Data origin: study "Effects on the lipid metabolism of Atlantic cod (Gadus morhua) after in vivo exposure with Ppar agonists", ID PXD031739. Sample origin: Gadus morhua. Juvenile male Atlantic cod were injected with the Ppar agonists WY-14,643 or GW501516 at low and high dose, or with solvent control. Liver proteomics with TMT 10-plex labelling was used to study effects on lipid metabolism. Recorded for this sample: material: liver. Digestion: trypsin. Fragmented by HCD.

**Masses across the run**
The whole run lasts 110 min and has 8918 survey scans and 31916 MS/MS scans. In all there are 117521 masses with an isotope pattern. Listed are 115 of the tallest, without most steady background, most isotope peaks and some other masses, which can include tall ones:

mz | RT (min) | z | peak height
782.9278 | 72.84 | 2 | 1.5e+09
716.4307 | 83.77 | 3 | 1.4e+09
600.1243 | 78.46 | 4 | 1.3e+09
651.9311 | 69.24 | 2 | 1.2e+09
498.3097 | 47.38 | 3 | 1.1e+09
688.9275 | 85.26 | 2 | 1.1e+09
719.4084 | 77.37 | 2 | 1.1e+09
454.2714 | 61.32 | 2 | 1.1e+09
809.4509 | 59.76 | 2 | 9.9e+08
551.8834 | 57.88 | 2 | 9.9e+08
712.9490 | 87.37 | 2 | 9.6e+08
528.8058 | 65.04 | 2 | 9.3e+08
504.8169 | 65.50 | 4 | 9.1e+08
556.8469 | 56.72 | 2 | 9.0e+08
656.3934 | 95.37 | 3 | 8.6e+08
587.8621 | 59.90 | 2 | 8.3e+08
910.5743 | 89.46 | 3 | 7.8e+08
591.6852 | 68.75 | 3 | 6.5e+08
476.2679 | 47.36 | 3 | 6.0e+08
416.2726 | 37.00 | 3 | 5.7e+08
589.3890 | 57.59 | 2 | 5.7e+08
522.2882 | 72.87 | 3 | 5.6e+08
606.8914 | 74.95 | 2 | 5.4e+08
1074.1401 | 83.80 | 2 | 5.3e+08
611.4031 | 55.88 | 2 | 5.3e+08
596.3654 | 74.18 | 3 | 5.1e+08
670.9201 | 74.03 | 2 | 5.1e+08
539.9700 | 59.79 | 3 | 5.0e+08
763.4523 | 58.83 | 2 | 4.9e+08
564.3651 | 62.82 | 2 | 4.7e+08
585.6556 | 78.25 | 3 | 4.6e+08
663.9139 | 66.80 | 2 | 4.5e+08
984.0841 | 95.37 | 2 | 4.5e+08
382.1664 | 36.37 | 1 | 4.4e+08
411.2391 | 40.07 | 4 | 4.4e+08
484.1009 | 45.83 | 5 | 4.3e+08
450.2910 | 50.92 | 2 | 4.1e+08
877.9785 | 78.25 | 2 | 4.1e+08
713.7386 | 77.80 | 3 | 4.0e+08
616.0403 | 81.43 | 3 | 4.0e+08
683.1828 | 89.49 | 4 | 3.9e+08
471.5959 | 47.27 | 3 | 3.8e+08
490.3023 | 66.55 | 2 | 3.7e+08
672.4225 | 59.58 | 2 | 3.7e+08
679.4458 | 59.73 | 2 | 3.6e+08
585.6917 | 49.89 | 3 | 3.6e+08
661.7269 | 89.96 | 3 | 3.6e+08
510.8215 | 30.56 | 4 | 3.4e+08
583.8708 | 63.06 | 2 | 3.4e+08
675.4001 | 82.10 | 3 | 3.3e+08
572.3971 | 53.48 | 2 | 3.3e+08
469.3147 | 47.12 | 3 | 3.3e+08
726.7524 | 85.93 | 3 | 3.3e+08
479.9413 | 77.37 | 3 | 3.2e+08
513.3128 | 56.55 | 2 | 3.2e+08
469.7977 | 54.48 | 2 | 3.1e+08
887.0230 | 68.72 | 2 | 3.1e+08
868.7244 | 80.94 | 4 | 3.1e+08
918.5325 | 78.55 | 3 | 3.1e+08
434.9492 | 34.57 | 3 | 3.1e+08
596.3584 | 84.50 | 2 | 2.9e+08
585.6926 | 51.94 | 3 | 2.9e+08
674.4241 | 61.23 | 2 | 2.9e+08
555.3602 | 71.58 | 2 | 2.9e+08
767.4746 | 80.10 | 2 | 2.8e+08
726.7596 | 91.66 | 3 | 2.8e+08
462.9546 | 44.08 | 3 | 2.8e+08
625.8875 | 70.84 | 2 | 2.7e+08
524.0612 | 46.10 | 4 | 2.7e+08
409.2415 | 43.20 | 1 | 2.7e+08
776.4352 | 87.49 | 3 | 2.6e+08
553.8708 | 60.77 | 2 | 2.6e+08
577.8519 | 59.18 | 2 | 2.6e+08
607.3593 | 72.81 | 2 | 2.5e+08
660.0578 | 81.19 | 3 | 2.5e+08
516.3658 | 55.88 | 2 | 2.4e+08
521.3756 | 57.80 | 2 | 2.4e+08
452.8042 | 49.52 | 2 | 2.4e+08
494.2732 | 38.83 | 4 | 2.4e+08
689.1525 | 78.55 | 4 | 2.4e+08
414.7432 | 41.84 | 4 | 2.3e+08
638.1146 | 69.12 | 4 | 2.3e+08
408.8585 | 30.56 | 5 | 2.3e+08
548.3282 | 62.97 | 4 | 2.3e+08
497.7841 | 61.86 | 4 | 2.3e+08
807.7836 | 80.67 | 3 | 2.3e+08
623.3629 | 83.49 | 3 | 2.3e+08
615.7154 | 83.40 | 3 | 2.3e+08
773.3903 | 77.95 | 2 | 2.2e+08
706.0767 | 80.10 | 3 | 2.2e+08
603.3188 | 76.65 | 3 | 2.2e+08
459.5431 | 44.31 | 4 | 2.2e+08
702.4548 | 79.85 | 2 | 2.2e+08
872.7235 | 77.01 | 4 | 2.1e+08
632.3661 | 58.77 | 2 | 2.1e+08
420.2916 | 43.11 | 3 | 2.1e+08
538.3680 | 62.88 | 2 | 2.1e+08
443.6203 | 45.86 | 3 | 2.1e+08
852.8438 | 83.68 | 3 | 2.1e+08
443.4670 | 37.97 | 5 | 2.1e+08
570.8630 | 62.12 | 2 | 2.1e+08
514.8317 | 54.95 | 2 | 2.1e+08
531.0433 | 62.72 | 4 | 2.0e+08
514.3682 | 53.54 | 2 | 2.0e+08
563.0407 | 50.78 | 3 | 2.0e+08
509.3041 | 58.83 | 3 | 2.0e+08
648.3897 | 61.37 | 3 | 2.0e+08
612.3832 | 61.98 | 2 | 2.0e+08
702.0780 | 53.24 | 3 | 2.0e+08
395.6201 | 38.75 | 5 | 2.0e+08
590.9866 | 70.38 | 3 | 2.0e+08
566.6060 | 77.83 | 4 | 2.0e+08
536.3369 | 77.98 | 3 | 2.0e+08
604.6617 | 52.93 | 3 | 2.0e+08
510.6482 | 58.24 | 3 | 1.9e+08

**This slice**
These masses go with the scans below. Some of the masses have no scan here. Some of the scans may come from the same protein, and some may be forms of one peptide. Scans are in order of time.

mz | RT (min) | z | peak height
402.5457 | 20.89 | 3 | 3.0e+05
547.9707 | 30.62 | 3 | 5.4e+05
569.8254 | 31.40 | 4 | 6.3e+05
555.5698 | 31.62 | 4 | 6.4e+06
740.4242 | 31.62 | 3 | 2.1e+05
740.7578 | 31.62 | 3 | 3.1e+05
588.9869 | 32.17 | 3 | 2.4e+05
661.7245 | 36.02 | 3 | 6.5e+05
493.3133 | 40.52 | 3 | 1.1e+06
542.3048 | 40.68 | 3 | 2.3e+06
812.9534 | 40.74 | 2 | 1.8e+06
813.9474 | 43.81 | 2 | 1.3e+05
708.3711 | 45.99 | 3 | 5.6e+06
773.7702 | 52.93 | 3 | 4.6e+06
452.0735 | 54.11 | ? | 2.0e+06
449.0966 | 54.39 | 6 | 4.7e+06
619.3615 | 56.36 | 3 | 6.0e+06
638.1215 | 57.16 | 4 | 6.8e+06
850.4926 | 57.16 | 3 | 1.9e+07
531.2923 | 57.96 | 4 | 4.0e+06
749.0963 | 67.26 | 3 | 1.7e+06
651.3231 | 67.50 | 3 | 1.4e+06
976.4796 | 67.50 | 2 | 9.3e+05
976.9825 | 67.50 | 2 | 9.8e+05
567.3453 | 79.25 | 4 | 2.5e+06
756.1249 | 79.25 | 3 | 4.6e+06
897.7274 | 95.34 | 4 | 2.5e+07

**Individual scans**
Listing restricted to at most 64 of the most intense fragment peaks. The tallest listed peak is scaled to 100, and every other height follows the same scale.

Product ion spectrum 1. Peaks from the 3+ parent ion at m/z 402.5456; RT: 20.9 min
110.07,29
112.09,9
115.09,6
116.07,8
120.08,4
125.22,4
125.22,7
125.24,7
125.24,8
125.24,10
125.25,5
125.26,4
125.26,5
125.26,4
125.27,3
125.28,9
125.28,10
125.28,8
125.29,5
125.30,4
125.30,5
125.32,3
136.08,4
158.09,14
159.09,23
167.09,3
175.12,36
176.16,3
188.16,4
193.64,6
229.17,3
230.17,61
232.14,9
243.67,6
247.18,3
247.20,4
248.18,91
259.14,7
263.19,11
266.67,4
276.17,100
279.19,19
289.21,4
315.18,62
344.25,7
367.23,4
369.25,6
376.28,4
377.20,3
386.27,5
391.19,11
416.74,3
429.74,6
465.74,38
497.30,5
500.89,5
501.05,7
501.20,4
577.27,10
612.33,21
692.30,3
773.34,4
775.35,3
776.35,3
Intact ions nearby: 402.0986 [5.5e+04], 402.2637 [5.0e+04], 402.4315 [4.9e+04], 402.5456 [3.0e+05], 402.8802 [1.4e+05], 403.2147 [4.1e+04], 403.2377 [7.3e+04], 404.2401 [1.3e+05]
Labelled peaks: y1 = 175.12; y2 = 276.17; y3 = 391.19; y4 = 577.27; y5 = 692.30; b1 = 386.27; b1^2 = 193.64; b3^2 = 315.18; b5^2 = 465.74; y1-NH3 = 158.09; y2-NH3 = 259.14; b2-NH3 = 497.30; b3-NH3 = 612.33; R-NH3 immonium = 112.09; W immonium = 159.09; whole tag = 230.17
Candidate: (tmt)-RQDWDTR, 99%
Source protein: Ig-like domain-containing protein (A0A8C5A1S2)

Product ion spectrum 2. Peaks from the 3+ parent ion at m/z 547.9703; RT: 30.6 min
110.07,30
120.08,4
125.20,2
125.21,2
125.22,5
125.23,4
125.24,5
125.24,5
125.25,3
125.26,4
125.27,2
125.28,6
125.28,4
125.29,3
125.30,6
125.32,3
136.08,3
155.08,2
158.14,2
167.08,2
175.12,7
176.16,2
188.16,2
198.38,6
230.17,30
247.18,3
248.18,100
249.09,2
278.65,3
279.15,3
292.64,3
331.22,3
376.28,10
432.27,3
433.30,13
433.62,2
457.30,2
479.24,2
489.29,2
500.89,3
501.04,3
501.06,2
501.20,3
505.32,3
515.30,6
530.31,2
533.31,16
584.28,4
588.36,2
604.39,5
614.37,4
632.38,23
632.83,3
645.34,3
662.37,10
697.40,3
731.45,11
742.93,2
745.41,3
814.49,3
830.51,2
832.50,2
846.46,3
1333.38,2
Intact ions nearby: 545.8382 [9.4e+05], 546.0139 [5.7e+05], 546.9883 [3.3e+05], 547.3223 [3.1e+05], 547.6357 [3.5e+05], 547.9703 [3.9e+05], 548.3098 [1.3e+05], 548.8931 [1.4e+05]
Labelled peaks: y1 = 376.28; y2 = 433.30; y4 = 662.37; b1 = 331.22; b2 = 432.27; b3 = 533.31; b4 = 632.38; b5 = 731.45; b6 = 832.50; y3-NH3 = 530.31; y4-NH3 = 645.34; y5-CH4SO = 745.41; y6-CH4SO = 846.46; b3-H2O = 515.30; b4-H2O = 614.37; b6-H2O = 814.49; a3 = 505.32; a4 = 604.39; whole tag = 230.17
Candidate: (tmt)-TTTVVTM(ox)DNGK(tmt) picked at isotope +1, 99%
Source protein: Cellular retinoic acid-binding protein 1 (LOC115535639, A0A8C4ZEE4)

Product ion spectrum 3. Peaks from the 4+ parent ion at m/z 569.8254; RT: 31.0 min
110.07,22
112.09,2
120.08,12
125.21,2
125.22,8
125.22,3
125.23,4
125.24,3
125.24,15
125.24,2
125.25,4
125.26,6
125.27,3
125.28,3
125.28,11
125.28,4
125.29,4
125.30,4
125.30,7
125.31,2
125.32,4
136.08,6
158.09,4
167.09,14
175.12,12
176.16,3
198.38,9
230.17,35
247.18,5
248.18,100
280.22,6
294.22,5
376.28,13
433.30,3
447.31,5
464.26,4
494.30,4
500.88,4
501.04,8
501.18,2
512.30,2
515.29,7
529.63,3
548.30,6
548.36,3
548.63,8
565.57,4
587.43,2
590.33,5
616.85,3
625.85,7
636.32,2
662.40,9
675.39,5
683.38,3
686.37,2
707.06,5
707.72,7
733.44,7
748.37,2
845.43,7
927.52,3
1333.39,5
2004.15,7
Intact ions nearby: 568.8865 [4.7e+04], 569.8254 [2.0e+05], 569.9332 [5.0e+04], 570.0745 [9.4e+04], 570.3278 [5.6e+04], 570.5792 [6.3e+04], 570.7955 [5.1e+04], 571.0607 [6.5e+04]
Labelled peaks: y1 = 376.28; y2 = 447.31; y3 = 548.36; y5 = 662.40; y6 = 733.44; y7 = 927.52; y7^2 = 464.26; y14^2 = 845.43; b1 = 587.43; b1^2 = 294.22; b6^2 = 590.33; b7^2 = 625.85; b8^2 = 675.39; b9^3 = 515.29; b7-H2O^2 = 616.85; precursor-NH3^4 = 565.57; H immonium = 110.07; F immonium = 120.08; whole tag = 230.17
Candidate: (tmt)-K(tmt)PFTC(cam)SAVH(cam)AGGTAK(tmt), 90%
Source protein: Ig-like domain-containing protein (A0A8C5A1S2)

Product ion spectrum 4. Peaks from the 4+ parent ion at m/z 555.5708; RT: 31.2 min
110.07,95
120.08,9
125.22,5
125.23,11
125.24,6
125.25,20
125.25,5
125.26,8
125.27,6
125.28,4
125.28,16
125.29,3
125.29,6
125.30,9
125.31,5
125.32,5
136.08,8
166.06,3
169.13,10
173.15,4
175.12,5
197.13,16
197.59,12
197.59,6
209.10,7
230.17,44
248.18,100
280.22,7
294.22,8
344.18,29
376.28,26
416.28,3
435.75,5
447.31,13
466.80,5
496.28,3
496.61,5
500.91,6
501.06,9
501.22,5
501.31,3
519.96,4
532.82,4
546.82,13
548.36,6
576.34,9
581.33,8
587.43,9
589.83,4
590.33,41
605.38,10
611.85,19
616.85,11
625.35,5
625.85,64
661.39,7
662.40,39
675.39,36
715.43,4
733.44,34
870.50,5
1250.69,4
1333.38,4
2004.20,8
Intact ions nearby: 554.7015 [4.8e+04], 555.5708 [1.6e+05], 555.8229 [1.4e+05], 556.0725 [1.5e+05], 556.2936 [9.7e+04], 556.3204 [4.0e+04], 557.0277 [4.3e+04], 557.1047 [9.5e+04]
Against scan 3, the neutral mass is about 57.02 Da lighter. Shared peaks include that scan's b6^2, b7^2, b8^2, y1, y2, y3, y5 and y6. Moved by the same mass, divided by the ion's charge: that scan's b9^3 to 496.28, y7 to 870.50, y7^2 to 435.75.
Labelled peaks: y1 = 376.28; y2 = 447.31; y3 = 548.36; y4 = 605.38; y5 = 662.40; y6 = 733.44; y7 = 870.50; y7^2 = 435.75; b1 = 587.43; b1^2 = 294.22; b3^2 = 416.28; b4^2 = 466.80; b5^2 = 546.82; b6^2 = 590.33; b7 = 1250.69; b7^2 = 625.85; b8^2 = 675.39; b9^3 = 496.28; b10^3 = 519.96; y6-H2O = 715.43; b6-H2O^2 = 581.33; b7-H2O^2 = 616.85; HA internal = 209.10; H immonium = 110.07; F immonium = 120.08; whole tag = 230.17; b9^3+i = 496.61
Candidate: (tmt)-K(tmt)PFTC(cam)SAVHAGGTAK(tmt), 99%
Source protein: Ig-like domain-containing protein (A0A8C5A1S2)

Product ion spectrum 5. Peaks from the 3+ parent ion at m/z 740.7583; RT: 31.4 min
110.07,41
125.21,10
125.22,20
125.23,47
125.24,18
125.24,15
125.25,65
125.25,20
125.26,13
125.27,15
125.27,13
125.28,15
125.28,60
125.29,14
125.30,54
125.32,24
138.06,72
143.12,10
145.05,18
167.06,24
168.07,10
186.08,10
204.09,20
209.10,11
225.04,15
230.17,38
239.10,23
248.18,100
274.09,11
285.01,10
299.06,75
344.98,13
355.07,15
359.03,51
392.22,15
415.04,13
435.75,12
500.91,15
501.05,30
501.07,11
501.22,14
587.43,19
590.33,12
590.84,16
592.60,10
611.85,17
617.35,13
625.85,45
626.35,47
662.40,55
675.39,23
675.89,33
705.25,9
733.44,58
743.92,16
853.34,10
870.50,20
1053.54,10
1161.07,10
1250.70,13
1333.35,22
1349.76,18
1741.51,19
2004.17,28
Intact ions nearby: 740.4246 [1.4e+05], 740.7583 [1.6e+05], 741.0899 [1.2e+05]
Labelled peaks: y5 = 662.40; y6 = 733.44; y7 = 870.50; y7^2 = 435.75; b1 = 587.43; b6^2 = 590.33; b7 = 1250.70; b7^2 = 625.85; b8 = 1349.76; b8^2 = 675.39; b9^2 = 743.92; H immonium = 110.07; whole tag = 230.17; b6^2+i = 590.84; b7^2+i = 626.35; b8^2+i = 675.89
Candidate: (tmt)-K(tmt)PFTC(cam)SAVHAGGTAK(tmt) picked at isotope +1, 90%
Source protein: Ig-like domain-containing protein (A0A8C5A1S2)

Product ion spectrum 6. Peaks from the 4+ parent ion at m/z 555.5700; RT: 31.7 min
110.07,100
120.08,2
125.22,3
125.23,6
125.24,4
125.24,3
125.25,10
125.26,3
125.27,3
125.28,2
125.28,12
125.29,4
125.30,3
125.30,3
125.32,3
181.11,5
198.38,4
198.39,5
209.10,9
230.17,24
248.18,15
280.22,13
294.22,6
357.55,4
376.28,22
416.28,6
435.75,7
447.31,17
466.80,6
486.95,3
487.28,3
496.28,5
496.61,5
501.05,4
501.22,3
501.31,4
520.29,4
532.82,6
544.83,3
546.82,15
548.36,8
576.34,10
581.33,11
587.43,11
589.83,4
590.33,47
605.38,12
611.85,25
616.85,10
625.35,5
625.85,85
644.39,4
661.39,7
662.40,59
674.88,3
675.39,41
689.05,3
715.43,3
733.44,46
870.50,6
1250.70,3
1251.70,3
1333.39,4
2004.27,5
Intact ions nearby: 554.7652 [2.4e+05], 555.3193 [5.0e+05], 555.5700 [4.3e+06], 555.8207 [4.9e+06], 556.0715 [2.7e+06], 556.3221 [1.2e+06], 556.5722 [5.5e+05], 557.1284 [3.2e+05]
Same precursor as scan 4. The peaks in common include scan 4's y1, y2, y3, y4, y5, y6, y7 and y7^2.
Labelled peaks: y1 = 376.28; y2 = 447.31; y3 = 548.36; y4 = 605.38; y5 = 662.40; y6 = 733.44; y7 = 870.50; y7^2 = 435.75; b1 = 587.43; b1^2 = 294.22; b3^2 = 416.28; b4^2 = 466.80; b5^2 = 546.82; b6^2 = 590.33; b7 = 1250.70; b7^2 = 625.85; b8^2 = 675.39; b9^3 = 496.28; y5-H2O = 644.39; y6-H2O = 715.43; b6-H2O^2 = 581.33; b7-H2O^2 = 616.85; HA-CO internal = 181.11; HA internal = 209.10; H immonium = 110.07; F immonium = 120.08; whole tag = 230.17; b9^3+i = 496.61; b7+i = 1251.70
Candidate: (tmt)-K(tmt)PFTC(cam)SAVHAGGTAK(tmt), 99%
Source protein: Ig-like domain-containing protein (A0A8C5A1S2)

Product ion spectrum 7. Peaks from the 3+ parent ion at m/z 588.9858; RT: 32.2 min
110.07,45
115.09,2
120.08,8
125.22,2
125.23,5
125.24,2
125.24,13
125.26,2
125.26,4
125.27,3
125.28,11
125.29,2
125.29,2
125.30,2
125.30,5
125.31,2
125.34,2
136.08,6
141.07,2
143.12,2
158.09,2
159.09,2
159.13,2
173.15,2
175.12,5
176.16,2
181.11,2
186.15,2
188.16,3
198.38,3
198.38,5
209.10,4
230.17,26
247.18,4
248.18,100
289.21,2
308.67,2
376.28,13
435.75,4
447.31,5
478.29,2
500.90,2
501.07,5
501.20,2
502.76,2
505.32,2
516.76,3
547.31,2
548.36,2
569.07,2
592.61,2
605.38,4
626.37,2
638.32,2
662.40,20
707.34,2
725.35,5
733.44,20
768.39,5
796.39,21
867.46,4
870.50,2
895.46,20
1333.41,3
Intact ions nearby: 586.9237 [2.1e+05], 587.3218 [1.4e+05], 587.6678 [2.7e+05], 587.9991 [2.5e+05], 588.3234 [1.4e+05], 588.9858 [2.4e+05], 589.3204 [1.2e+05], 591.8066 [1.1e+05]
Against scan 6, the neutral mass is about 454.32 Da lighter. Shared peaks include scan 6's y1, y2, y3, y4, y5, y6, y7 and y7^2. Moved by the same mass: that scan's b7 to 796.39 (b5 here).
Labelled peaks: y1 = 376.28; y2 = 447.31; y3 = 548.36; y4 = 605.38; y5 = 662.40; y6 = 733.44; y7 = 870.50; y7^2 = 435.75; b2 = 478.29; b3 = 638.32; b4 = 725.35; b5 = 796.39; b6 = 895.46; b7^2 = 516.76; b4-H2O = 707.34; a5 = 768.39; a6 = 867.46; H immonium = 110.07; F immonium = 120.08; whole tag = 230.17
Candidate: (tmt)-FTC(cam)SAVHAGGTAK(tmt), 99%
Source protein: Ig-like domain-containing protein (A0A8C5A1S2)

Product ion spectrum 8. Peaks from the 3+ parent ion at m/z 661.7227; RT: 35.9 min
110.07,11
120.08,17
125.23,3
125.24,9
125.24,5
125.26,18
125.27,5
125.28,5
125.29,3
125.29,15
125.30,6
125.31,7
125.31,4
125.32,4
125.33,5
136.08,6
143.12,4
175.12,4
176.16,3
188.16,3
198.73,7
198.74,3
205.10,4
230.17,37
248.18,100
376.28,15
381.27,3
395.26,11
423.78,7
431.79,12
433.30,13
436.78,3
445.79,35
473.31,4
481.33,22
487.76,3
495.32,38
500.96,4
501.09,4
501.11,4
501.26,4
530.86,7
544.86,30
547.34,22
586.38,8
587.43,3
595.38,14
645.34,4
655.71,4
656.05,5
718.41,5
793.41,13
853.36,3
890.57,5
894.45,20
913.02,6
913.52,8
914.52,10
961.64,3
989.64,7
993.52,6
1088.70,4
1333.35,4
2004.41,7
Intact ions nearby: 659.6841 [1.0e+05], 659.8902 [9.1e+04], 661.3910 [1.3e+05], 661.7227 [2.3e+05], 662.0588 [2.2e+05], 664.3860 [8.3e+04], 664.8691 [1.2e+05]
Labelled peaks: y1 = 376.28; y2 = 433.30; y3 = 547.34; y5 = 793.41; y6 = 894.45; y7 = 993.52; b1 = 587.43; b3^2 = 395.26; b4 = 890.57; b4^2 = 445.79; b5 = 989.64; b5^2 = 495.32; b6 = 1088.70; b6^2 = 544.86; b7^2 = 595.38; b9^2 = 718.41; y4-NH3 = 645.34; b4-H2O^2 = 436.78; b7-H2O^2 = 586.38; a5 = 961.64; precursor-NH3^3 = 655.71; whole tag = 230.17; precursor-NH3^3+i = 656.05
Candidate: (tmt)-K(tmt)TTTVVTMDNGK(tmt) picked at isotope +1, 99%
Source protein: Cellular retinoic acid-binding protein 1 (LOC115535639, A0A8C4ZEE4)

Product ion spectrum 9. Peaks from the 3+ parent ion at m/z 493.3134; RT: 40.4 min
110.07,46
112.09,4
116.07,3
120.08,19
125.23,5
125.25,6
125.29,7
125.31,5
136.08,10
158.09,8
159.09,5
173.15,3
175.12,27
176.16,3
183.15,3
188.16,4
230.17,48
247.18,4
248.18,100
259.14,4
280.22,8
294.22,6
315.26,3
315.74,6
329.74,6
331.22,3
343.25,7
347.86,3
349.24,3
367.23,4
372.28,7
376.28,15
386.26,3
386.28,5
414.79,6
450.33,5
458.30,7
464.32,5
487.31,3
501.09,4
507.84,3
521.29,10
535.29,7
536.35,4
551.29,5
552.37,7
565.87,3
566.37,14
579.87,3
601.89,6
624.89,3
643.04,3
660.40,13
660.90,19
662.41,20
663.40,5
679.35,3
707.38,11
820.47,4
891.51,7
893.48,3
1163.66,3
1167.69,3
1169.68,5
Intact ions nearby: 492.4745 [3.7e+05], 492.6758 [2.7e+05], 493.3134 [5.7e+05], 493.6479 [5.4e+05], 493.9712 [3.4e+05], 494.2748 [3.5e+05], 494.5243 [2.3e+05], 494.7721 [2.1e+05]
Labelled peaks: y1 = 175.12; y5 = 551.29; y7 = 707.38; y8 = 820.47; y9 = 891.51; b1^2 = 294.22; b2^2 = 329.74; b3^2 = 386.28; b4^2 = 414.79; b5^2 = 464.32; b7^2 = 566.37; b8^2 = 601.89; y1-NH3 = 158.09; y2-NH3 = 259.14; precursor-H2O^3 = 487.31; R-NH3 immonium = 112.09; F immonium = 120.08; whole tag = 230.17
Candidate: (tmt)-K(tmt)AIGVGFATR, 98%
Source protein: Cellular retinoic acid-binding protein 1 (LOC115535639, A0A8C4ZEE4)

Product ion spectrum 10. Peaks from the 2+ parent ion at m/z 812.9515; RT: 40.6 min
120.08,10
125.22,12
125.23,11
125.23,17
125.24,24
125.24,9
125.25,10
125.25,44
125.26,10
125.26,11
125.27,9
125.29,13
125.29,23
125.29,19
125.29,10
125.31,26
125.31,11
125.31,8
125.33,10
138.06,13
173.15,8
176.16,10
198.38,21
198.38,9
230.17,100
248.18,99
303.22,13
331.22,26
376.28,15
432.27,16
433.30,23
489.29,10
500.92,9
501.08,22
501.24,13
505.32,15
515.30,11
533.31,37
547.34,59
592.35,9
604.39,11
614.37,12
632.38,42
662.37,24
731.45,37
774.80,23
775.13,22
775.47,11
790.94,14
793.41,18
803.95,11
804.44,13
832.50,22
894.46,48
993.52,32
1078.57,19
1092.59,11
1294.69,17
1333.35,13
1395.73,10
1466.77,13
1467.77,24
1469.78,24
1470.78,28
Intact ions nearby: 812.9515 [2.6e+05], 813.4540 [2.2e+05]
Labelled peaks: y1 = 376.28; y2 = 433.30; y3 = 547.34; y4 = 662.37; y5 = 793.41; y6 = 894.46; y7 = 993.52; y8 = 1092.59; y10 = 1294.69; b1 = 331.22; b2 = 432.27; b3 = 533.31; b4 = 632.38; b5 = 731.45; b6 = 832.50; b8 = 1078.57; b3-H2O = 515.30; b4-H2O = 614.37; a1 = 303.22; a3 = 505.32; a4 = 604.39; precursor-H2O^2 = 803.95; precursor-NH3^2 = 804.44; whole tag = 230.17
Candidate: (tmt)-TTTVVTMDNGK(tmt), 99%
Source protein: Cellular retinoic acid-binding protein 1 (LOC115535639, A0A8C4ZEE4)

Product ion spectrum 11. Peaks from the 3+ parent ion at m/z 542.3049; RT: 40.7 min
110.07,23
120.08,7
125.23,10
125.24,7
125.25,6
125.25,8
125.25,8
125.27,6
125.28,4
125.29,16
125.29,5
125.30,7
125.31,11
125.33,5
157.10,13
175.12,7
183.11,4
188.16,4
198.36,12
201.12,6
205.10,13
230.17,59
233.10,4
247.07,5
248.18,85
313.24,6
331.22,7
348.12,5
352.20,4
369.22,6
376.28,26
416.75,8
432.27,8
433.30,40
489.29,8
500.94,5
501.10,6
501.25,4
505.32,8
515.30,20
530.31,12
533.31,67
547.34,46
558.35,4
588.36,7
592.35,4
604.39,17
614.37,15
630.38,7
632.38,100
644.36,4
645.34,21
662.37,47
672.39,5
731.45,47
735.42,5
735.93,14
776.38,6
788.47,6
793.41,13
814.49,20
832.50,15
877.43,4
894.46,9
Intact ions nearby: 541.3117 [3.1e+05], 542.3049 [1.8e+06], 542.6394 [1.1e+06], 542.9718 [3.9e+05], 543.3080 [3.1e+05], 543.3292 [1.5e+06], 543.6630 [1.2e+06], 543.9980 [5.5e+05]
The same neutral mass as scan 10, in a different charge state and at about the same time. The peaks in common include that scan's b5, b6, y1, y2, y3, y4, y5 and y6.
Labelled peaks: y1 = 376.28; y2 = 433.30; y3 = 547.34; y4 = 662.37; y5 = 793.41; y6 = 894.46; b1 = 331.22; b2 = 432.27; b3 = 533.31; b4 = 632.38; b5 = 731.45; b6 = 832.50; y3-NH3 = 530.31; y4-H2O = 644.36; y4-NH3 = 645.34; y5-NH3 = 776.38; y6-NH3 = 877.43; b3-H2O = 515.30; b4-H2O = 614.37; b6-H2O = 814.49; a3 = 505.32; a4 = 604.39; TV-H2O internal = 183.11; TV internal = 201.12; TM-CO internal = 205.10; TM internal = 233.10; MD internal = 247.07; TMD internal = 348.12; whole tag = 230.17
Candidate: (tmt)-TTTVVTMDNGK(tmt), 99%
Source protein: Cellular retinoic acid-binding protein 1 (LOC115535639, A0A8C4ZEE4)

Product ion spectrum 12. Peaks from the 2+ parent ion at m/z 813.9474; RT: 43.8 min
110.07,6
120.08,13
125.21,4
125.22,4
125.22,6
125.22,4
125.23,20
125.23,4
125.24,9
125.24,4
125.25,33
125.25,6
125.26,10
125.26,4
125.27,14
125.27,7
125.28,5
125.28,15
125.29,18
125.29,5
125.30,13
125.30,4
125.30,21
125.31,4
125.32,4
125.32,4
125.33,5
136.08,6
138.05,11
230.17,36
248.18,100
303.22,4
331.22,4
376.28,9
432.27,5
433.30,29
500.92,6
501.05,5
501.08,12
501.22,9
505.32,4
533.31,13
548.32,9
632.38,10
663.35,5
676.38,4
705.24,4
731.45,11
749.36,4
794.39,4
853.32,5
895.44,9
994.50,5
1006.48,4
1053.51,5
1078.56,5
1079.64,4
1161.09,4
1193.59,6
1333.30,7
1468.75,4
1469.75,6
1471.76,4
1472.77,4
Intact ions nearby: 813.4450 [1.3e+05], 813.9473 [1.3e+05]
Labelled peaks: y1 = 376.28; y2 = 433.30; y3 = 548.32; y4 = 663.35; y5 = 794.39; y6 = 895.44; y7 = 994.50; b1 = 331.22; b2 = 432.27; b3 = 533.31; b4 = 632.38; b5 = 731.45; b8 = 1078.56; b9 = 1193.59; a1 = 303.22; a3 = 505.32; whole tag = 230.17
Candidate: (tmt)-TTTVVTMDN(deam)GK(tmt) picked at isotope +1, 90%
Source protein: Cellular retinoic acid-binding protein 1 (LOC115535639, A0A8C4ZEE4)

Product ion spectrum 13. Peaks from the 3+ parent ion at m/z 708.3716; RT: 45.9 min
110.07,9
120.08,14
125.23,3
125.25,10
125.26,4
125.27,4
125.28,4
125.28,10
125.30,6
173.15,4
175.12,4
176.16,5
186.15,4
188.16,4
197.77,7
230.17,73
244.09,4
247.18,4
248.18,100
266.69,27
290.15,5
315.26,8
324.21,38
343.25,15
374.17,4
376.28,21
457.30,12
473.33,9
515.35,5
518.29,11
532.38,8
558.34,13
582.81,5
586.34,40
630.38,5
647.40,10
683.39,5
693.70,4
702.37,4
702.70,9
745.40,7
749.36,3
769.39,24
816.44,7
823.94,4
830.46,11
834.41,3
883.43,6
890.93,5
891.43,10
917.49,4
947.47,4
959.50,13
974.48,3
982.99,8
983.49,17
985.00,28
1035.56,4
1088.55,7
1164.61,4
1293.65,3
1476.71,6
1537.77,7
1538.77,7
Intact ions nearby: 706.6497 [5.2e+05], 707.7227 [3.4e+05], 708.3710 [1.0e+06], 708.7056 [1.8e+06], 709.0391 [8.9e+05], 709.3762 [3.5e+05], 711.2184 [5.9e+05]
Labelled peaks: y1 = 376.28; y2 = 532.38; y2^2 = 266.69; y3 = 647.40; y3^2 = 324.21; y7 = 1035.56; y7^2 = 518.29; y8 = 1164.61; y8^2 = 582.81; y9 = 1293.65; y11 = 1537.77; y11^2 = 769.39; y13^2 = 890.93; b1 = 343.25; b2 = 457.30; b3 = 586.34; b4 = 683.39; b5 = 830.46; b6 = 959.50; b7 = 1088.55; b11 = 1476.71; y2-NH3 = 515.35; y3-NH3 = 630.38; y4-NH3 = 745.40; y5-NH3 = 816.44; y6-NH3 = 917.49; a1 = 315.26; a3 = 558.34; precursor-H2O^3 = 702.37; precursor-NH3^3 = 702.70; NE internal = 244.09; EPF internal = 374.17; F immonium = 120.08; whole tag = 230.17; y13^2+i = 891.43; y11+i = 1538.77
Candidate: (tmt)-LNEPFEETTADDRK(tmt), 99%
Source protein: Cellular retinoic acid-binding protein 1 (LOC115535639, A0A8C4ZEE4)

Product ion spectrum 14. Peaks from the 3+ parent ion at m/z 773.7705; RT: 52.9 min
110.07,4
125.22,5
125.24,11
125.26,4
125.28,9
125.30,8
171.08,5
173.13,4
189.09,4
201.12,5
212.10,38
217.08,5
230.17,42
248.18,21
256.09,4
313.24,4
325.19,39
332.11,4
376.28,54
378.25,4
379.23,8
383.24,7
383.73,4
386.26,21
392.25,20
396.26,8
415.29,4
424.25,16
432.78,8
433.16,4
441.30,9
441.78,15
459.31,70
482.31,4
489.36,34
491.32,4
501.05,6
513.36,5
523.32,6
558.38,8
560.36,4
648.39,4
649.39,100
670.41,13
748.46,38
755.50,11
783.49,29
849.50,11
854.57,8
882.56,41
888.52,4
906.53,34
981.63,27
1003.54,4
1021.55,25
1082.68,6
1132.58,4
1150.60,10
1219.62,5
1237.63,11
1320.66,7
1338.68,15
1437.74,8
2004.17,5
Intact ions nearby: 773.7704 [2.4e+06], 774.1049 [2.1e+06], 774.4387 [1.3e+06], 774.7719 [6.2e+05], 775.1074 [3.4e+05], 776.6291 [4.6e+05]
Labelled peaks: y1 = 376.28; y2 = 489.36; y3 = 649.39; y4 = 748.46; y5 = 849.50; y6 = 906.53; y7 = 1021.55; y8 = 1150.60; y9 = 1237.63; y10 = 1338.68; y11 = 1437.74; b2 = 459.31; b4 = 670.41; b5 = 783.49; b5^2 = 392.25; b6 = 882.56; b6^2 = 441.78; b7 = 981.63; b7^2 = 491.32; b8 = 1082.68; y6-H2O = 888.52; y7-H2O = 1003.54; y8-H2O = 1132.58; y9-H2O = 1219.62; y10-H2O = 1320.66; b2-H2O = 441.30; b5-H2O^2 = 383.24; b5-NH3^2 = 383.73; b6-H2O^2 = 432.78; b7-H2O^2 = 482.31; a5 = 755.50; a6 = 854.57; TS-H2O internal = 171.08; VT-CO internal = 173.13; TS internal = 189.09; VT internal = 201.12; PN internal = 212.10; SE internal = 217.08; PNL internal = 325.19; SED internal = 332.11; PNLV internal = 424.25; TSED internal = 433.16; PNLVV internal = 523.32; whole tag = 230.17
Candidate: TK(tmt)PNLVVTSEDGTVC(cam)LK(tmt), 90%; alternatively K(tmt)TPNLVVTSEDGTVC(cam)LK(tmt), 10%
Source protein: Cellular retinoic acid-binding protein 1 (LOC115535639, A0A8C4ZEE4)

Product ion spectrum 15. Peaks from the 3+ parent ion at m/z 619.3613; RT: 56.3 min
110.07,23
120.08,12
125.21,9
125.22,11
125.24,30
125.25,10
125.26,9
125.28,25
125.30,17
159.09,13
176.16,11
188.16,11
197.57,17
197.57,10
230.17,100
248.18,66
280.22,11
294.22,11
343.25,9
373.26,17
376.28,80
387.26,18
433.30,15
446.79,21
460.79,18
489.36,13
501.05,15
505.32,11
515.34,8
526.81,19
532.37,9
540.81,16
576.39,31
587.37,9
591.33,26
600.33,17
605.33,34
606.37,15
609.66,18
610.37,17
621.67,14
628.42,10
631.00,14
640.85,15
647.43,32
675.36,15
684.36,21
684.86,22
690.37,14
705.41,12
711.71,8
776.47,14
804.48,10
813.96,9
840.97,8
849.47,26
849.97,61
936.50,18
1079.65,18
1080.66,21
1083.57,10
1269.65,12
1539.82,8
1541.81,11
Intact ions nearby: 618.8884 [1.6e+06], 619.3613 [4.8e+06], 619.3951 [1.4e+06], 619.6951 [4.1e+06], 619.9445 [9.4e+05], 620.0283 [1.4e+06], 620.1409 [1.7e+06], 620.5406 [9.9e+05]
Labelled peaks: y1 = 376.28; y2 = 489.36; y3 = 576.39; y4 = 647.43; y5 = 776.47; y6 = 936.50; y7 = 1083.57; y8 = 1269.65; b1^2 = 294.22; b2^2 = 387.26; b3^2 = 460.79; b4^2 = 540.81; b5^2 = 605.33; b6^2 = 640.85; b7^2 = 684.36; b7-H2O^2 = 675.36; F immonium = 120.08; W immonium = 159.09; whole tag = 230.17; b7^2+i = 684.86
Candidate: (tmt)-K(tmt)WFC(cam)EASIK(tmt), 99%
Source protein: Ig-like domain-containing protein (A0A8C5A1S2)

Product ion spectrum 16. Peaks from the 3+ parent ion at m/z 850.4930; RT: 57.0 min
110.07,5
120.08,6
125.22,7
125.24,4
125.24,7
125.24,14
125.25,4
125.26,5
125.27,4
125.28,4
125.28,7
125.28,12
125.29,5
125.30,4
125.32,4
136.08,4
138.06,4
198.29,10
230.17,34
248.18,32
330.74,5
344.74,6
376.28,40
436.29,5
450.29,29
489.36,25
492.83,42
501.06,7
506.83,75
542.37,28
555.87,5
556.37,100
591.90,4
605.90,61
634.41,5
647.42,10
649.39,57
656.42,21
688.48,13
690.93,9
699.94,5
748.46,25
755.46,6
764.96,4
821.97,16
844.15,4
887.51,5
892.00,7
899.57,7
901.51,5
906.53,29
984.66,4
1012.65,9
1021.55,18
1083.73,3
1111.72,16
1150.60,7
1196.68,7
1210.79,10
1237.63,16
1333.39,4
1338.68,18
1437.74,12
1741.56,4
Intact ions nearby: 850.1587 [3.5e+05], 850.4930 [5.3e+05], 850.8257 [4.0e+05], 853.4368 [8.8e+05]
Labelled peaks: y1 = 376.28; y2 = 489.36; y3 = 649.39; y4 = 748.46; y6 = 906.53; y7 = 1021.55; y8 = 1150.60; y9 = 1237.63; y10 = 1338.68; y11 = 1437.74; b2 = 688.48; b2^2 = 344.74; b4 = 899.57; b4^2 = 450.29; b5 = 1012.65; b5^2 = 506.83; b6 = 1111.72; b6^2 = 556.37; b7 = 1210.79; b7^2 = 605.90; b8^2 = 656.42; b9^2 = 699.94; b11^2 = 821.97; b8-H2O^2 = 647.42; b9-H2O^2 = 690.93; b10-H2O^2 = 755.46; b13-H2O^2 = 892.00; a5 = 984.66; a6 = 1083.73; precursor-H2O^3 = 844.15; whole tag = 230.17
Candidate: (tmt)-TK(tmt)PNLVVTSEDGTVC(cam)LK(tmt) picked at isotope +1, 99%
Source protein: Cellular retinoic acid-binding protein 1 (LOC115535639, A0A8C4ZEE4)

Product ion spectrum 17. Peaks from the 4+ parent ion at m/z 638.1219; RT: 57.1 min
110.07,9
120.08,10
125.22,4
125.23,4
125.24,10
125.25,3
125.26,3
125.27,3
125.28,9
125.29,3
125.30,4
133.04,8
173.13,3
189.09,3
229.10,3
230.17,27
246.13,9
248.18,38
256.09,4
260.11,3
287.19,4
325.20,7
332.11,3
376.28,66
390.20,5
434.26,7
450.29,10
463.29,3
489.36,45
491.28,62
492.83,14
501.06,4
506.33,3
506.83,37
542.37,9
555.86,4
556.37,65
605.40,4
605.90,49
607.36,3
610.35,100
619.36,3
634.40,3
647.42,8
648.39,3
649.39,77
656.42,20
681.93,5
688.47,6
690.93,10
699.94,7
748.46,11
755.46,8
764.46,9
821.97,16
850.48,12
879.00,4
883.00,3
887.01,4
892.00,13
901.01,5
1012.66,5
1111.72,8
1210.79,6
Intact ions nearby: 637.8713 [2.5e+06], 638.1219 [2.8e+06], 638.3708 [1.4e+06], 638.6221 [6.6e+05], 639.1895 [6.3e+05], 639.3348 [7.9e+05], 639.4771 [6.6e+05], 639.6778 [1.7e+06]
Labelled peaks: y1 = 376.28; y2 = 489.36; y3 = 649.39; y3^2 = 325.20; y4 = 748.46; b2 = 688.47; b4^2 = 450.29; b5 = 1012.66; b5^2 = 506.83; b6 = 1111.72; b6^2 = 556.37; b7 = 1210.79; b7^2 = 605.90; b8^2 = 656.42; b9^2 = 699.94; b10^2 = 764.46; b11^2 = 821.97; b12^2 = 850.48; b13^2 = 901.01; b8-H2O^2 = 647.42; b9-H2O^2 = 690.93; b10-H2O^2 = 755.46; b13-H2O^2 = 892.00; TS internal = 189.09; VC(cam) internal = 260.11; SED internal = 332.11; C(cam) immonium = 133.04; whole tag = 230.17
Candidate: (tmt)-TK(tmt)PNLVVTSEDGTVC(cam)LK(tmt) picked at isotope +1, 99%
Source protein: Cellular retinoic acid-binding protein 1 (LOC115535639, A0A8C4ZEE4)

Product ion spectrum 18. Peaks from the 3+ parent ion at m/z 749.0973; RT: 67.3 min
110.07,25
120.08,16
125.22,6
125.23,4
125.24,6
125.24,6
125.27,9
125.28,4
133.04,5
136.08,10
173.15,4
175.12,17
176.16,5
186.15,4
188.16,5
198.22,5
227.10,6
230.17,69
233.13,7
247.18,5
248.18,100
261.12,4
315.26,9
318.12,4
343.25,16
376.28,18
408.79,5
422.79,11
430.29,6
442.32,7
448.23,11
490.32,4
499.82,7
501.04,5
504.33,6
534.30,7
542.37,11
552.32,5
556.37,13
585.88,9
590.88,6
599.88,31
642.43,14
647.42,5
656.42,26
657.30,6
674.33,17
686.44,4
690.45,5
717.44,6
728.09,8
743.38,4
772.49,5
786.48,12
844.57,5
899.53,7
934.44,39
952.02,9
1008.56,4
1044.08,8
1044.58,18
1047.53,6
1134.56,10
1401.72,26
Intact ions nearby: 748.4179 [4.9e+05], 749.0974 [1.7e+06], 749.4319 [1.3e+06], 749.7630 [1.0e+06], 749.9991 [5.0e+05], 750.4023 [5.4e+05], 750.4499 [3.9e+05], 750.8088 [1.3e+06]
Labelled peaks: y1 = 175.12; y3 = 448.23; y5 = 674.33; y7 = 934.44; y8 = 1047.53; y9 = 1134.56; y12 = 1401.72; y15^2 = 952.02; b1 = 343.25; b2 = 430.29; b4 = 844.57; b4^2 = 422.79; b6^2 = 499.82; b7^2 = 556.37; b8^2 = 599.88; b9^2 = 656.42; b11^2 = 786.48; b13^2 = 899.53; y2-NH3 = 318.12; y5-NH3 = 657.30; b8-H2O^2 = 590.88; b9-H2O^2 = 647.42; a1 = 315.26; PE internal = 227.10; PY-CO internal = 233.13; PY internal = 261.12; C(cam) immonium = 133.04; Y immonium = 136.08; whole tag = 230.17
Candidate: (tmt)-LSGK(tmt)PGLSLPYPELC(cam)R, 99%
Source protein: Protein-lysine N-trimethyltransferase SMYD5 (smyd5, A0A8C4ZR83)

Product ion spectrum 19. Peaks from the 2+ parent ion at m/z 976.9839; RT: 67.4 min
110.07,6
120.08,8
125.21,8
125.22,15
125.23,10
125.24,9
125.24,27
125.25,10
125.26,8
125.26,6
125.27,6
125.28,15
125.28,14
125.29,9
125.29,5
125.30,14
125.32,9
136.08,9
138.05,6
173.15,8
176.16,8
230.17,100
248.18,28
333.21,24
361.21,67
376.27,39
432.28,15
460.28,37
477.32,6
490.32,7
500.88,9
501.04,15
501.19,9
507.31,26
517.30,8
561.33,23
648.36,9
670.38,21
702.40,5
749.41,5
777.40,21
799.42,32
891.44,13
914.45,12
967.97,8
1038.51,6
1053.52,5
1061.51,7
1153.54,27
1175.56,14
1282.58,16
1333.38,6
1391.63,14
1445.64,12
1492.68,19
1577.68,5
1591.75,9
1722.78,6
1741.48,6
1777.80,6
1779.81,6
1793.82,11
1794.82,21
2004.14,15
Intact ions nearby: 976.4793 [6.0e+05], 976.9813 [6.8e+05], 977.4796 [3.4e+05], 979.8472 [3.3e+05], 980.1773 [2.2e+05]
Labelled peaks: y1 = 376.27; y2 = 507.31; y3 = 670.38; y4 = 799.42; y5 = 914.45; y6 = 1061.51; y7 = 1175.56; y9 = 1391.63; y10 = 1492.68; y11 = 1591.75; b1 = 361.21; b2 = 460.28; b3 = 561.33; b4 = 648.36; b5 = 777.40; b6 = 891.44; b7 = 1038.51; b8 = 1153.54; b9 = 1282.58; b10 = 1445.64; a1 = 333.21; a2 = 432.28; a5 = 749.41; precursor-NH3^2 = 967.97; F immonium = 120.08; Y immonium = 136.08; whole tag = 230.17
Candidate: (tmt)-MVTSENFDEYMK(tmt) picked at isotope +1, 99%
Source protein: Cellular retinoic acid-binding protein 1 (LOC115535639, A0A8C4ZEE4)

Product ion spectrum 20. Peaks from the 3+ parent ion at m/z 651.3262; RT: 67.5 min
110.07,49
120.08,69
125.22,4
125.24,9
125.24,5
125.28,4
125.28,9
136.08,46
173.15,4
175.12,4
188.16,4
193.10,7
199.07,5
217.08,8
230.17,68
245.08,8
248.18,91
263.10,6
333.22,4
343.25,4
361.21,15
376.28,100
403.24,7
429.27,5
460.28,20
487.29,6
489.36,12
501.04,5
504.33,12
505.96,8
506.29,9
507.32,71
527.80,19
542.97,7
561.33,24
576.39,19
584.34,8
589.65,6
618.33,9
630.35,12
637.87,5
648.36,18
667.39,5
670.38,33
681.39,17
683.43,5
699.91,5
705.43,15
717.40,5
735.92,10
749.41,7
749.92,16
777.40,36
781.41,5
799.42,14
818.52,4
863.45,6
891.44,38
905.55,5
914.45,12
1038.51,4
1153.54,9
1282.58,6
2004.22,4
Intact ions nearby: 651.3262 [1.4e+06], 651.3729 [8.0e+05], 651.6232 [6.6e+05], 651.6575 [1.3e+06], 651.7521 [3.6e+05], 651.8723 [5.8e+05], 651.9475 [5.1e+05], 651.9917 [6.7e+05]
Labelled peaks: y1 = 376.28; y2 = 507.32; y3 = 670.38; y4 = 799.42; y5 = 914.45; b1 = 361.21; b2 = 460.28; b3 = 561.33; b4 = 648.36; b5 = 777.40; b6 = 891.44; b7 = 1038.51; b8 = 1153.54; b9 = 1282.58; y4-H2O = 781.41; b4-H2O = 630.35; a1 = 333.22; a5 = 749.41; a6 = 863.45; SE-H2O internal = 199.07; SE internal = 217.08; DE internal = 245.08; FD internal = 263.10; F immonium = 120.08; Y immonium = 136.08; whole tag = 230.17
Candidate: (tmt)-MVTSENFDEYMK(tmt), 99%
Source protein: Cellular retinoic acid-binding protein 1 (LOC115535639, A0A8C4ZEE4)

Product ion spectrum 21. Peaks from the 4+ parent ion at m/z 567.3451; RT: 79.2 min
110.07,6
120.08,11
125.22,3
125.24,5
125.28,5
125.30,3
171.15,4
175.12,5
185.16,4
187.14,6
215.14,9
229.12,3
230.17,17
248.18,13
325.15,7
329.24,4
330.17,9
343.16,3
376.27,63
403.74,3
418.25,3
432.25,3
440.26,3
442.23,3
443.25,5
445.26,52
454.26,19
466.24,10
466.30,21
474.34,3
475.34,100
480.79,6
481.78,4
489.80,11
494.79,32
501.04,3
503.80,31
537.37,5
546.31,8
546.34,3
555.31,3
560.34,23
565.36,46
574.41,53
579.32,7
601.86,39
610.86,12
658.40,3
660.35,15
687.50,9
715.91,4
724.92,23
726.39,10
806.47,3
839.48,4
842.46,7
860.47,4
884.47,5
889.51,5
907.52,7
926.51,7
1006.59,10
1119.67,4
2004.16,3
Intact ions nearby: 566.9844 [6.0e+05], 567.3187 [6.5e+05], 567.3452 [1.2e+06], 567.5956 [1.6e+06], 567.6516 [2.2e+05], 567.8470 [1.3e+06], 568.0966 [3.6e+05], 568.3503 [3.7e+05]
Labelled peaks: y1 = 376.27; y2 = 475.34; y3 = 574.41; y4 = 687.50; b1 = 329.24; b2 = 466.30; b3 = 565.36; b6 = 806.47; b6^2 = 403.74; b7 = 907.52; b7^2 = 454.26; b8 = 1006.59; b8^2 = 503.80; b9 = 1119.67; b9^2 = 560.34; b10^2 = 610.86; b12^2 = 724.92; b7-H2O = 889.51; b7-H2O^2 = 445.26; b8-H2O^2 = 494.79; b10-H2O^2 = 601.86; b11-H2O^2 = 658.40; b12-H2O^2 = 715.91; a3 = 537.37; LT-CO internal = 187.14; LT internal = 215.14; LD internal = 229.12; TLD internal = 330.17; PSGT internal = 343.16; PSGTV internal = 442.23; LTLD internal = 443.25; PSGTVL internal = 555.31; H immonium = 110.07; whole tag = 230.17
Candidate: (tmt)-VHVPSGTVLTLDMLVVK(tmt), 99%
Source protein: N-acetylneuraminic acid synthase a (nansa, A0A8C4YVE5)

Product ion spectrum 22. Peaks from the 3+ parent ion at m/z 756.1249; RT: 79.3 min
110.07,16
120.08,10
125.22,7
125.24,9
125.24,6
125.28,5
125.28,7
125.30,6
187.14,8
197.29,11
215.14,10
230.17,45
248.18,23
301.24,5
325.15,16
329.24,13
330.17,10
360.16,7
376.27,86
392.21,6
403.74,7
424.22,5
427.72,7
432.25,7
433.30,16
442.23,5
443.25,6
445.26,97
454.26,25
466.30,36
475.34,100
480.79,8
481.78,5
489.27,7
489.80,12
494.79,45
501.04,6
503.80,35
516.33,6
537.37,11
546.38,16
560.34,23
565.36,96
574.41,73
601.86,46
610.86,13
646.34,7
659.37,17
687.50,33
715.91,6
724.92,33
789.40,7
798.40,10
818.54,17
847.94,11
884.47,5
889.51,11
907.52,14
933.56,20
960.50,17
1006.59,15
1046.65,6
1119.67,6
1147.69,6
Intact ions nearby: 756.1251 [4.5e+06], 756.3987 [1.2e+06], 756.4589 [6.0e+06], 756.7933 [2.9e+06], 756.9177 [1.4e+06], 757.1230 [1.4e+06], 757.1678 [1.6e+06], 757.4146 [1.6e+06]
Same neutral mass as scan 21, in a different charge state and at about the same time. The peaks in common include that scan's b9, b9^2, b10^2, b12^2, y1, y2, y3 and y4.
Labelled peaks: y1 = 376.27; y2 = 475.34; y3 = 574.41; y4 = 687.50; y5 = 818.54; y6 = 933.56; y7 = 1046.65; y8 = 1147.69; b1 = 329.24; b2 = 466.30; b3 = 565.36; b6^2 = 403.74; b7 = 907.52; b7^2 = 454.26; b8 = 1006.59; b8^2 = 503.80; b9 = 1119.67; b9^2 = 560.34; b10^2 = 610.86; b12^2 = 724.92; b7-H2O = 889.51; b7-H2O^2 = 445.26; b8-H2O^2 = 494.79; b10-H2O^2 = 601.86; b12-H2O^2 = 715.91; a1 = 301.24; a3 = 537.37; LT-CO internal = 187.14; LT internal = 215.14; TLD internal = 330.17; LDM internal = 360.16; PSGTV internal = 442.23; LTLD internal = 443.25; H immonium = 110.07; whole tag = 230.17
Candidate: (tmt)-VHVPSGTVLTLDMLVVK(tmt), 99%
Source protein: N-acetylneuraminic acid synthase a (nansa, A0A8C4YVE5)

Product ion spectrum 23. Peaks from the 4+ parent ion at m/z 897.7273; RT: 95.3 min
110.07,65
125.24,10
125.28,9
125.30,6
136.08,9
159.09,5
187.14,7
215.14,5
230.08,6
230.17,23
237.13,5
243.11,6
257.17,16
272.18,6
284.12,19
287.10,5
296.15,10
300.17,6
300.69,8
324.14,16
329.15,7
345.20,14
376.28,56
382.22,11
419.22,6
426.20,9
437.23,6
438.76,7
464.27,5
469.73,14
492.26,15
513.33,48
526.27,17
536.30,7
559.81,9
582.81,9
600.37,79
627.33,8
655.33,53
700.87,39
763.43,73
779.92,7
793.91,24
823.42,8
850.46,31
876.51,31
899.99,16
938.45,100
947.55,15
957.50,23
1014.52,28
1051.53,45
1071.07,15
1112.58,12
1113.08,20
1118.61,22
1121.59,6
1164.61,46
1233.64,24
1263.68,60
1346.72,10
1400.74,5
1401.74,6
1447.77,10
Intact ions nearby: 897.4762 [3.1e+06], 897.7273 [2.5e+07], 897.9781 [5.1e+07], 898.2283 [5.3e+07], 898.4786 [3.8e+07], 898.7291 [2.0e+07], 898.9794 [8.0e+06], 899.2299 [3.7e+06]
Labelled peaks: y1 = 376.28; y2 = 513.33; y2^2 = 257.17; y3 = 600.37; y3^2 = 300.69; y4 = 763.43; y4^2 = 382.22; y5 = 876.51; y5^2 = 438.76; y6 = 947.55; y8 = 1118.61; y8^2 = 559.81; y9 = 1233.64; y10 = 1346.72; y11 = 1447.77; b1 = 345.20; b2 = 492.26; b3 = 655.33; b5 = 823.42; b6 = 938.45; b7 = 1051.53; b8 = 1164.61; b9 = 1263.68; b10 = 1400.74; b10^2 = 700.87; b11^2 = 793.91; b12^2 = 850.46; b13^2 = 899.99; b14^2 = 957.50; b15^2 = 1014.52; b16^2 = 1071.07; b17^2 = 1121.59; b17-H2O^2 = 1112.58; b17-NH3^2 = 1113.08; a2 = 464.27; a3 = 627.33; LT-CO internal = 187.14; LT internal = 215.14; DN internal = 230.08; VH internal = 237.13; GNA internal = 243.11; WL-CO internal = 272.18; PAD internal = 284.12; DGN internal = 287.10; HW-CO internal = 296.15; WL internal = 300.17; HW internal = 324.14; VDN internal = 329.15; HWL internal = 437.23; LVHW internal = 536.30; H immonium = 110.07; Y immonium = 136.08; W immonium = 159.09; whole tag = 230.17; b10+i = 1401.74
Candidate: (tmt)-DFYPADILVHWLVDNLTIDGNALYSHK(tmt), 99%
Source protein: Ig-like domain-containing protein (A0A8C5A1S2)

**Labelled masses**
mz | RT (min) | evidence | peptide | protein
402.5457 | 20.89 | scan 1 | (tmt)-RQDWDTR | Ig-like domain-containing protein (A0A8C5A1S2)
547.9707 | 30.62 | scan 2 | (tmt)-TTTVVTM(ox)DNGK(tmt) picked at isotope +1 | Cellular retinoic acid-binding protein 1 (A0A8C4ZEE4)
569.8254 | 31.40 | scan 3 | (tmt)-K(tmt)PFTC(cam)SAVH(cam)AGGTAK(tmt) | Ig-like domain-containing protein (A0A8C5A1S2)
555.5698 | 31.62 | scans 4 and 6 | (tmt)-K(tmt)PFTC(cam)SAVHAGGTAK(tmt) | Ig-like domain-containing protein (A0A8C5A1S2)
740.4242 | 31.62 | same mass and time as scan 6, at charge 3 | (tmt)-K(tmt)PFTC(cam)SAVHAGGTAK(tmt) | Ig-like domain-containing protein (A0A8C5A1S2)
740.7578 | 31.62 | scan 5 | (tmt)-K(tmt)PFTC(cam)SAVHAGGTAK(tmt) picked at isotope +1 | Ig-like domain-containing protein (A0A8C5A1S2)
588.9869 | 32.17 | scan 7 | (tmt)-FTC(cam)SAVHAGGTAK(tmt) | Ig-like domain-containing protein (A0A8C5A1S2)
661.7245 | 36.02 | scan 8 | (tmt)-K(tmt)TTTVVTMDNGK(tmt) picked at isotope +1 | Cellular retinoic acid-binding protein 1 (A0A8C4ZEE4)
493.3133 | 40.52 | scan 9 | (tmt)-K(tmt)AIGVGFATR | Cellular retinoic acid-binding protein 1 (A0A8C4ZEE4)
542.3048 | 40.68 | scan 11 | (tmt)-TTTVVTMDNGK(tmt) | Cellular retinoic acid-binding protein 1 (A0A8C4ZEE4)
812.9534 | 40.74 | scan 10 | (tmt)-TTTVVTMDNGK(tmt) | Cellular retinoic acid-binding protein 1 (A0A8C4ZEE4)
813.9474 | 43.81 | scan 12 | (tmt)-TTTVVTMDN(deam)GK(tmt) picked at isotope +1 | Cellular retinoic acid-binding protein 1 (A0A8C4ZEE4)
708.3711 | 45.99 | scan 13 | (tmt)-LNEPFEETTADDRK(tmt) | Cellular retinoic acid-binding protein 1 (A0A8C4ZEE4)
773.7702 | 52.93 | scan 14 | TK(tmt)PNLVVTSEDGTVC(cam)LK(tmt) | Cellular retinoic acid-binding protein 1 (A0A8C4ZEE4)
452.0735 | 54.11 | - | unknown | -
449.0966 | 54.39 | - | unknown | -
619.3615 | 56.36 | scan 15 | (tmt)-K(tmt)WFC(cam)EASIK(tmt) | Ig-like domain-containing protein (A0A8C5A1S2)
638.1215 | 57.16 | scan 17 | (tmt)-TK(tmt)PNLVVTSEDGTVC(cam)LK(tmt) picked at isotope +1 | Cellular retinoic acid-binding protein 1 (A0A8C4ZEE4)
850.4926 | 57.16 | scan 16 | (tmt)-TK(tmt)PNLVVTSEDGTVC(cam)LK(tmt) picked at isotope +1 | Cellular retinoic acid-binding protein 1 (A0A8C4ZEE4)
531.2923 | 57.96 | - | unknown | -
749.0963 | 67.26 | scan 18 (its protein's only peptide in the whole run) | (tmt)-LSGK(tmt)PGLSLPYPELC(cam)R | smyd5 (rests on one peptide)
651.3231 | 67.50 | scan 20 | (tmt)-MVTSENFDEYMK(tmt) | Cellular retinoic acid-binding protein 1 (A0A8C4ZEE4)
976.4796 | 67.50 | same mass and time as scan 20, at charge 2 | (tmt)-MVTSENFDEYMK(tmt) | Cellular retinoic acid-binding protein 1 (A0A8C4ZEE4)
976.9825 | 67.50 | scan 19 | (tmt)-MVTSENFDEYMK(tmt) picked at isotope +1 | Cellular retinoic acid-binding protein 1 (A0A8C4ZEE4)
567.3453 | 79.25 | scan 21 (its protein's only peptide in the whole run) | (tmt)-VHVPSGTVLTLDMLVVK(tmt) | nansa (rests on one peptide)
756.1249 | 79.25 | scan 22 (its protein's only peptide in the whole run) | (tmt)-VHVPSGTVLTLDMLVVK(tmt) | nansa (rests on one peptide)
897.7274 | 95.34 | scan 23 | (tmt)-DFYPADILVHWLVDNLTIDGNALYSHK(tmt) | Ig-like domain-containing protein (A0A8C5A1S2)

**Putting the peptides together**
- Scans 1, 3, 4, 5, 6, 7, 15 and 23: 5 peptides of Ig-like domain-containing protein (A0A8C5A1S2). These scans cover residues 225-246, 429-437 and 479-505 of its 578 residues.
- Scans 2, 8, 9, 10, 11, 12, 13, 14, 16, 17, 19 and 20: 6 peptides of Cellular retinoic acid-binding protein 1 (LOC115535639, A0A8C4ZEE4). These scans cover residues 11-31, 37-53 and 67-91 of its 132 residues.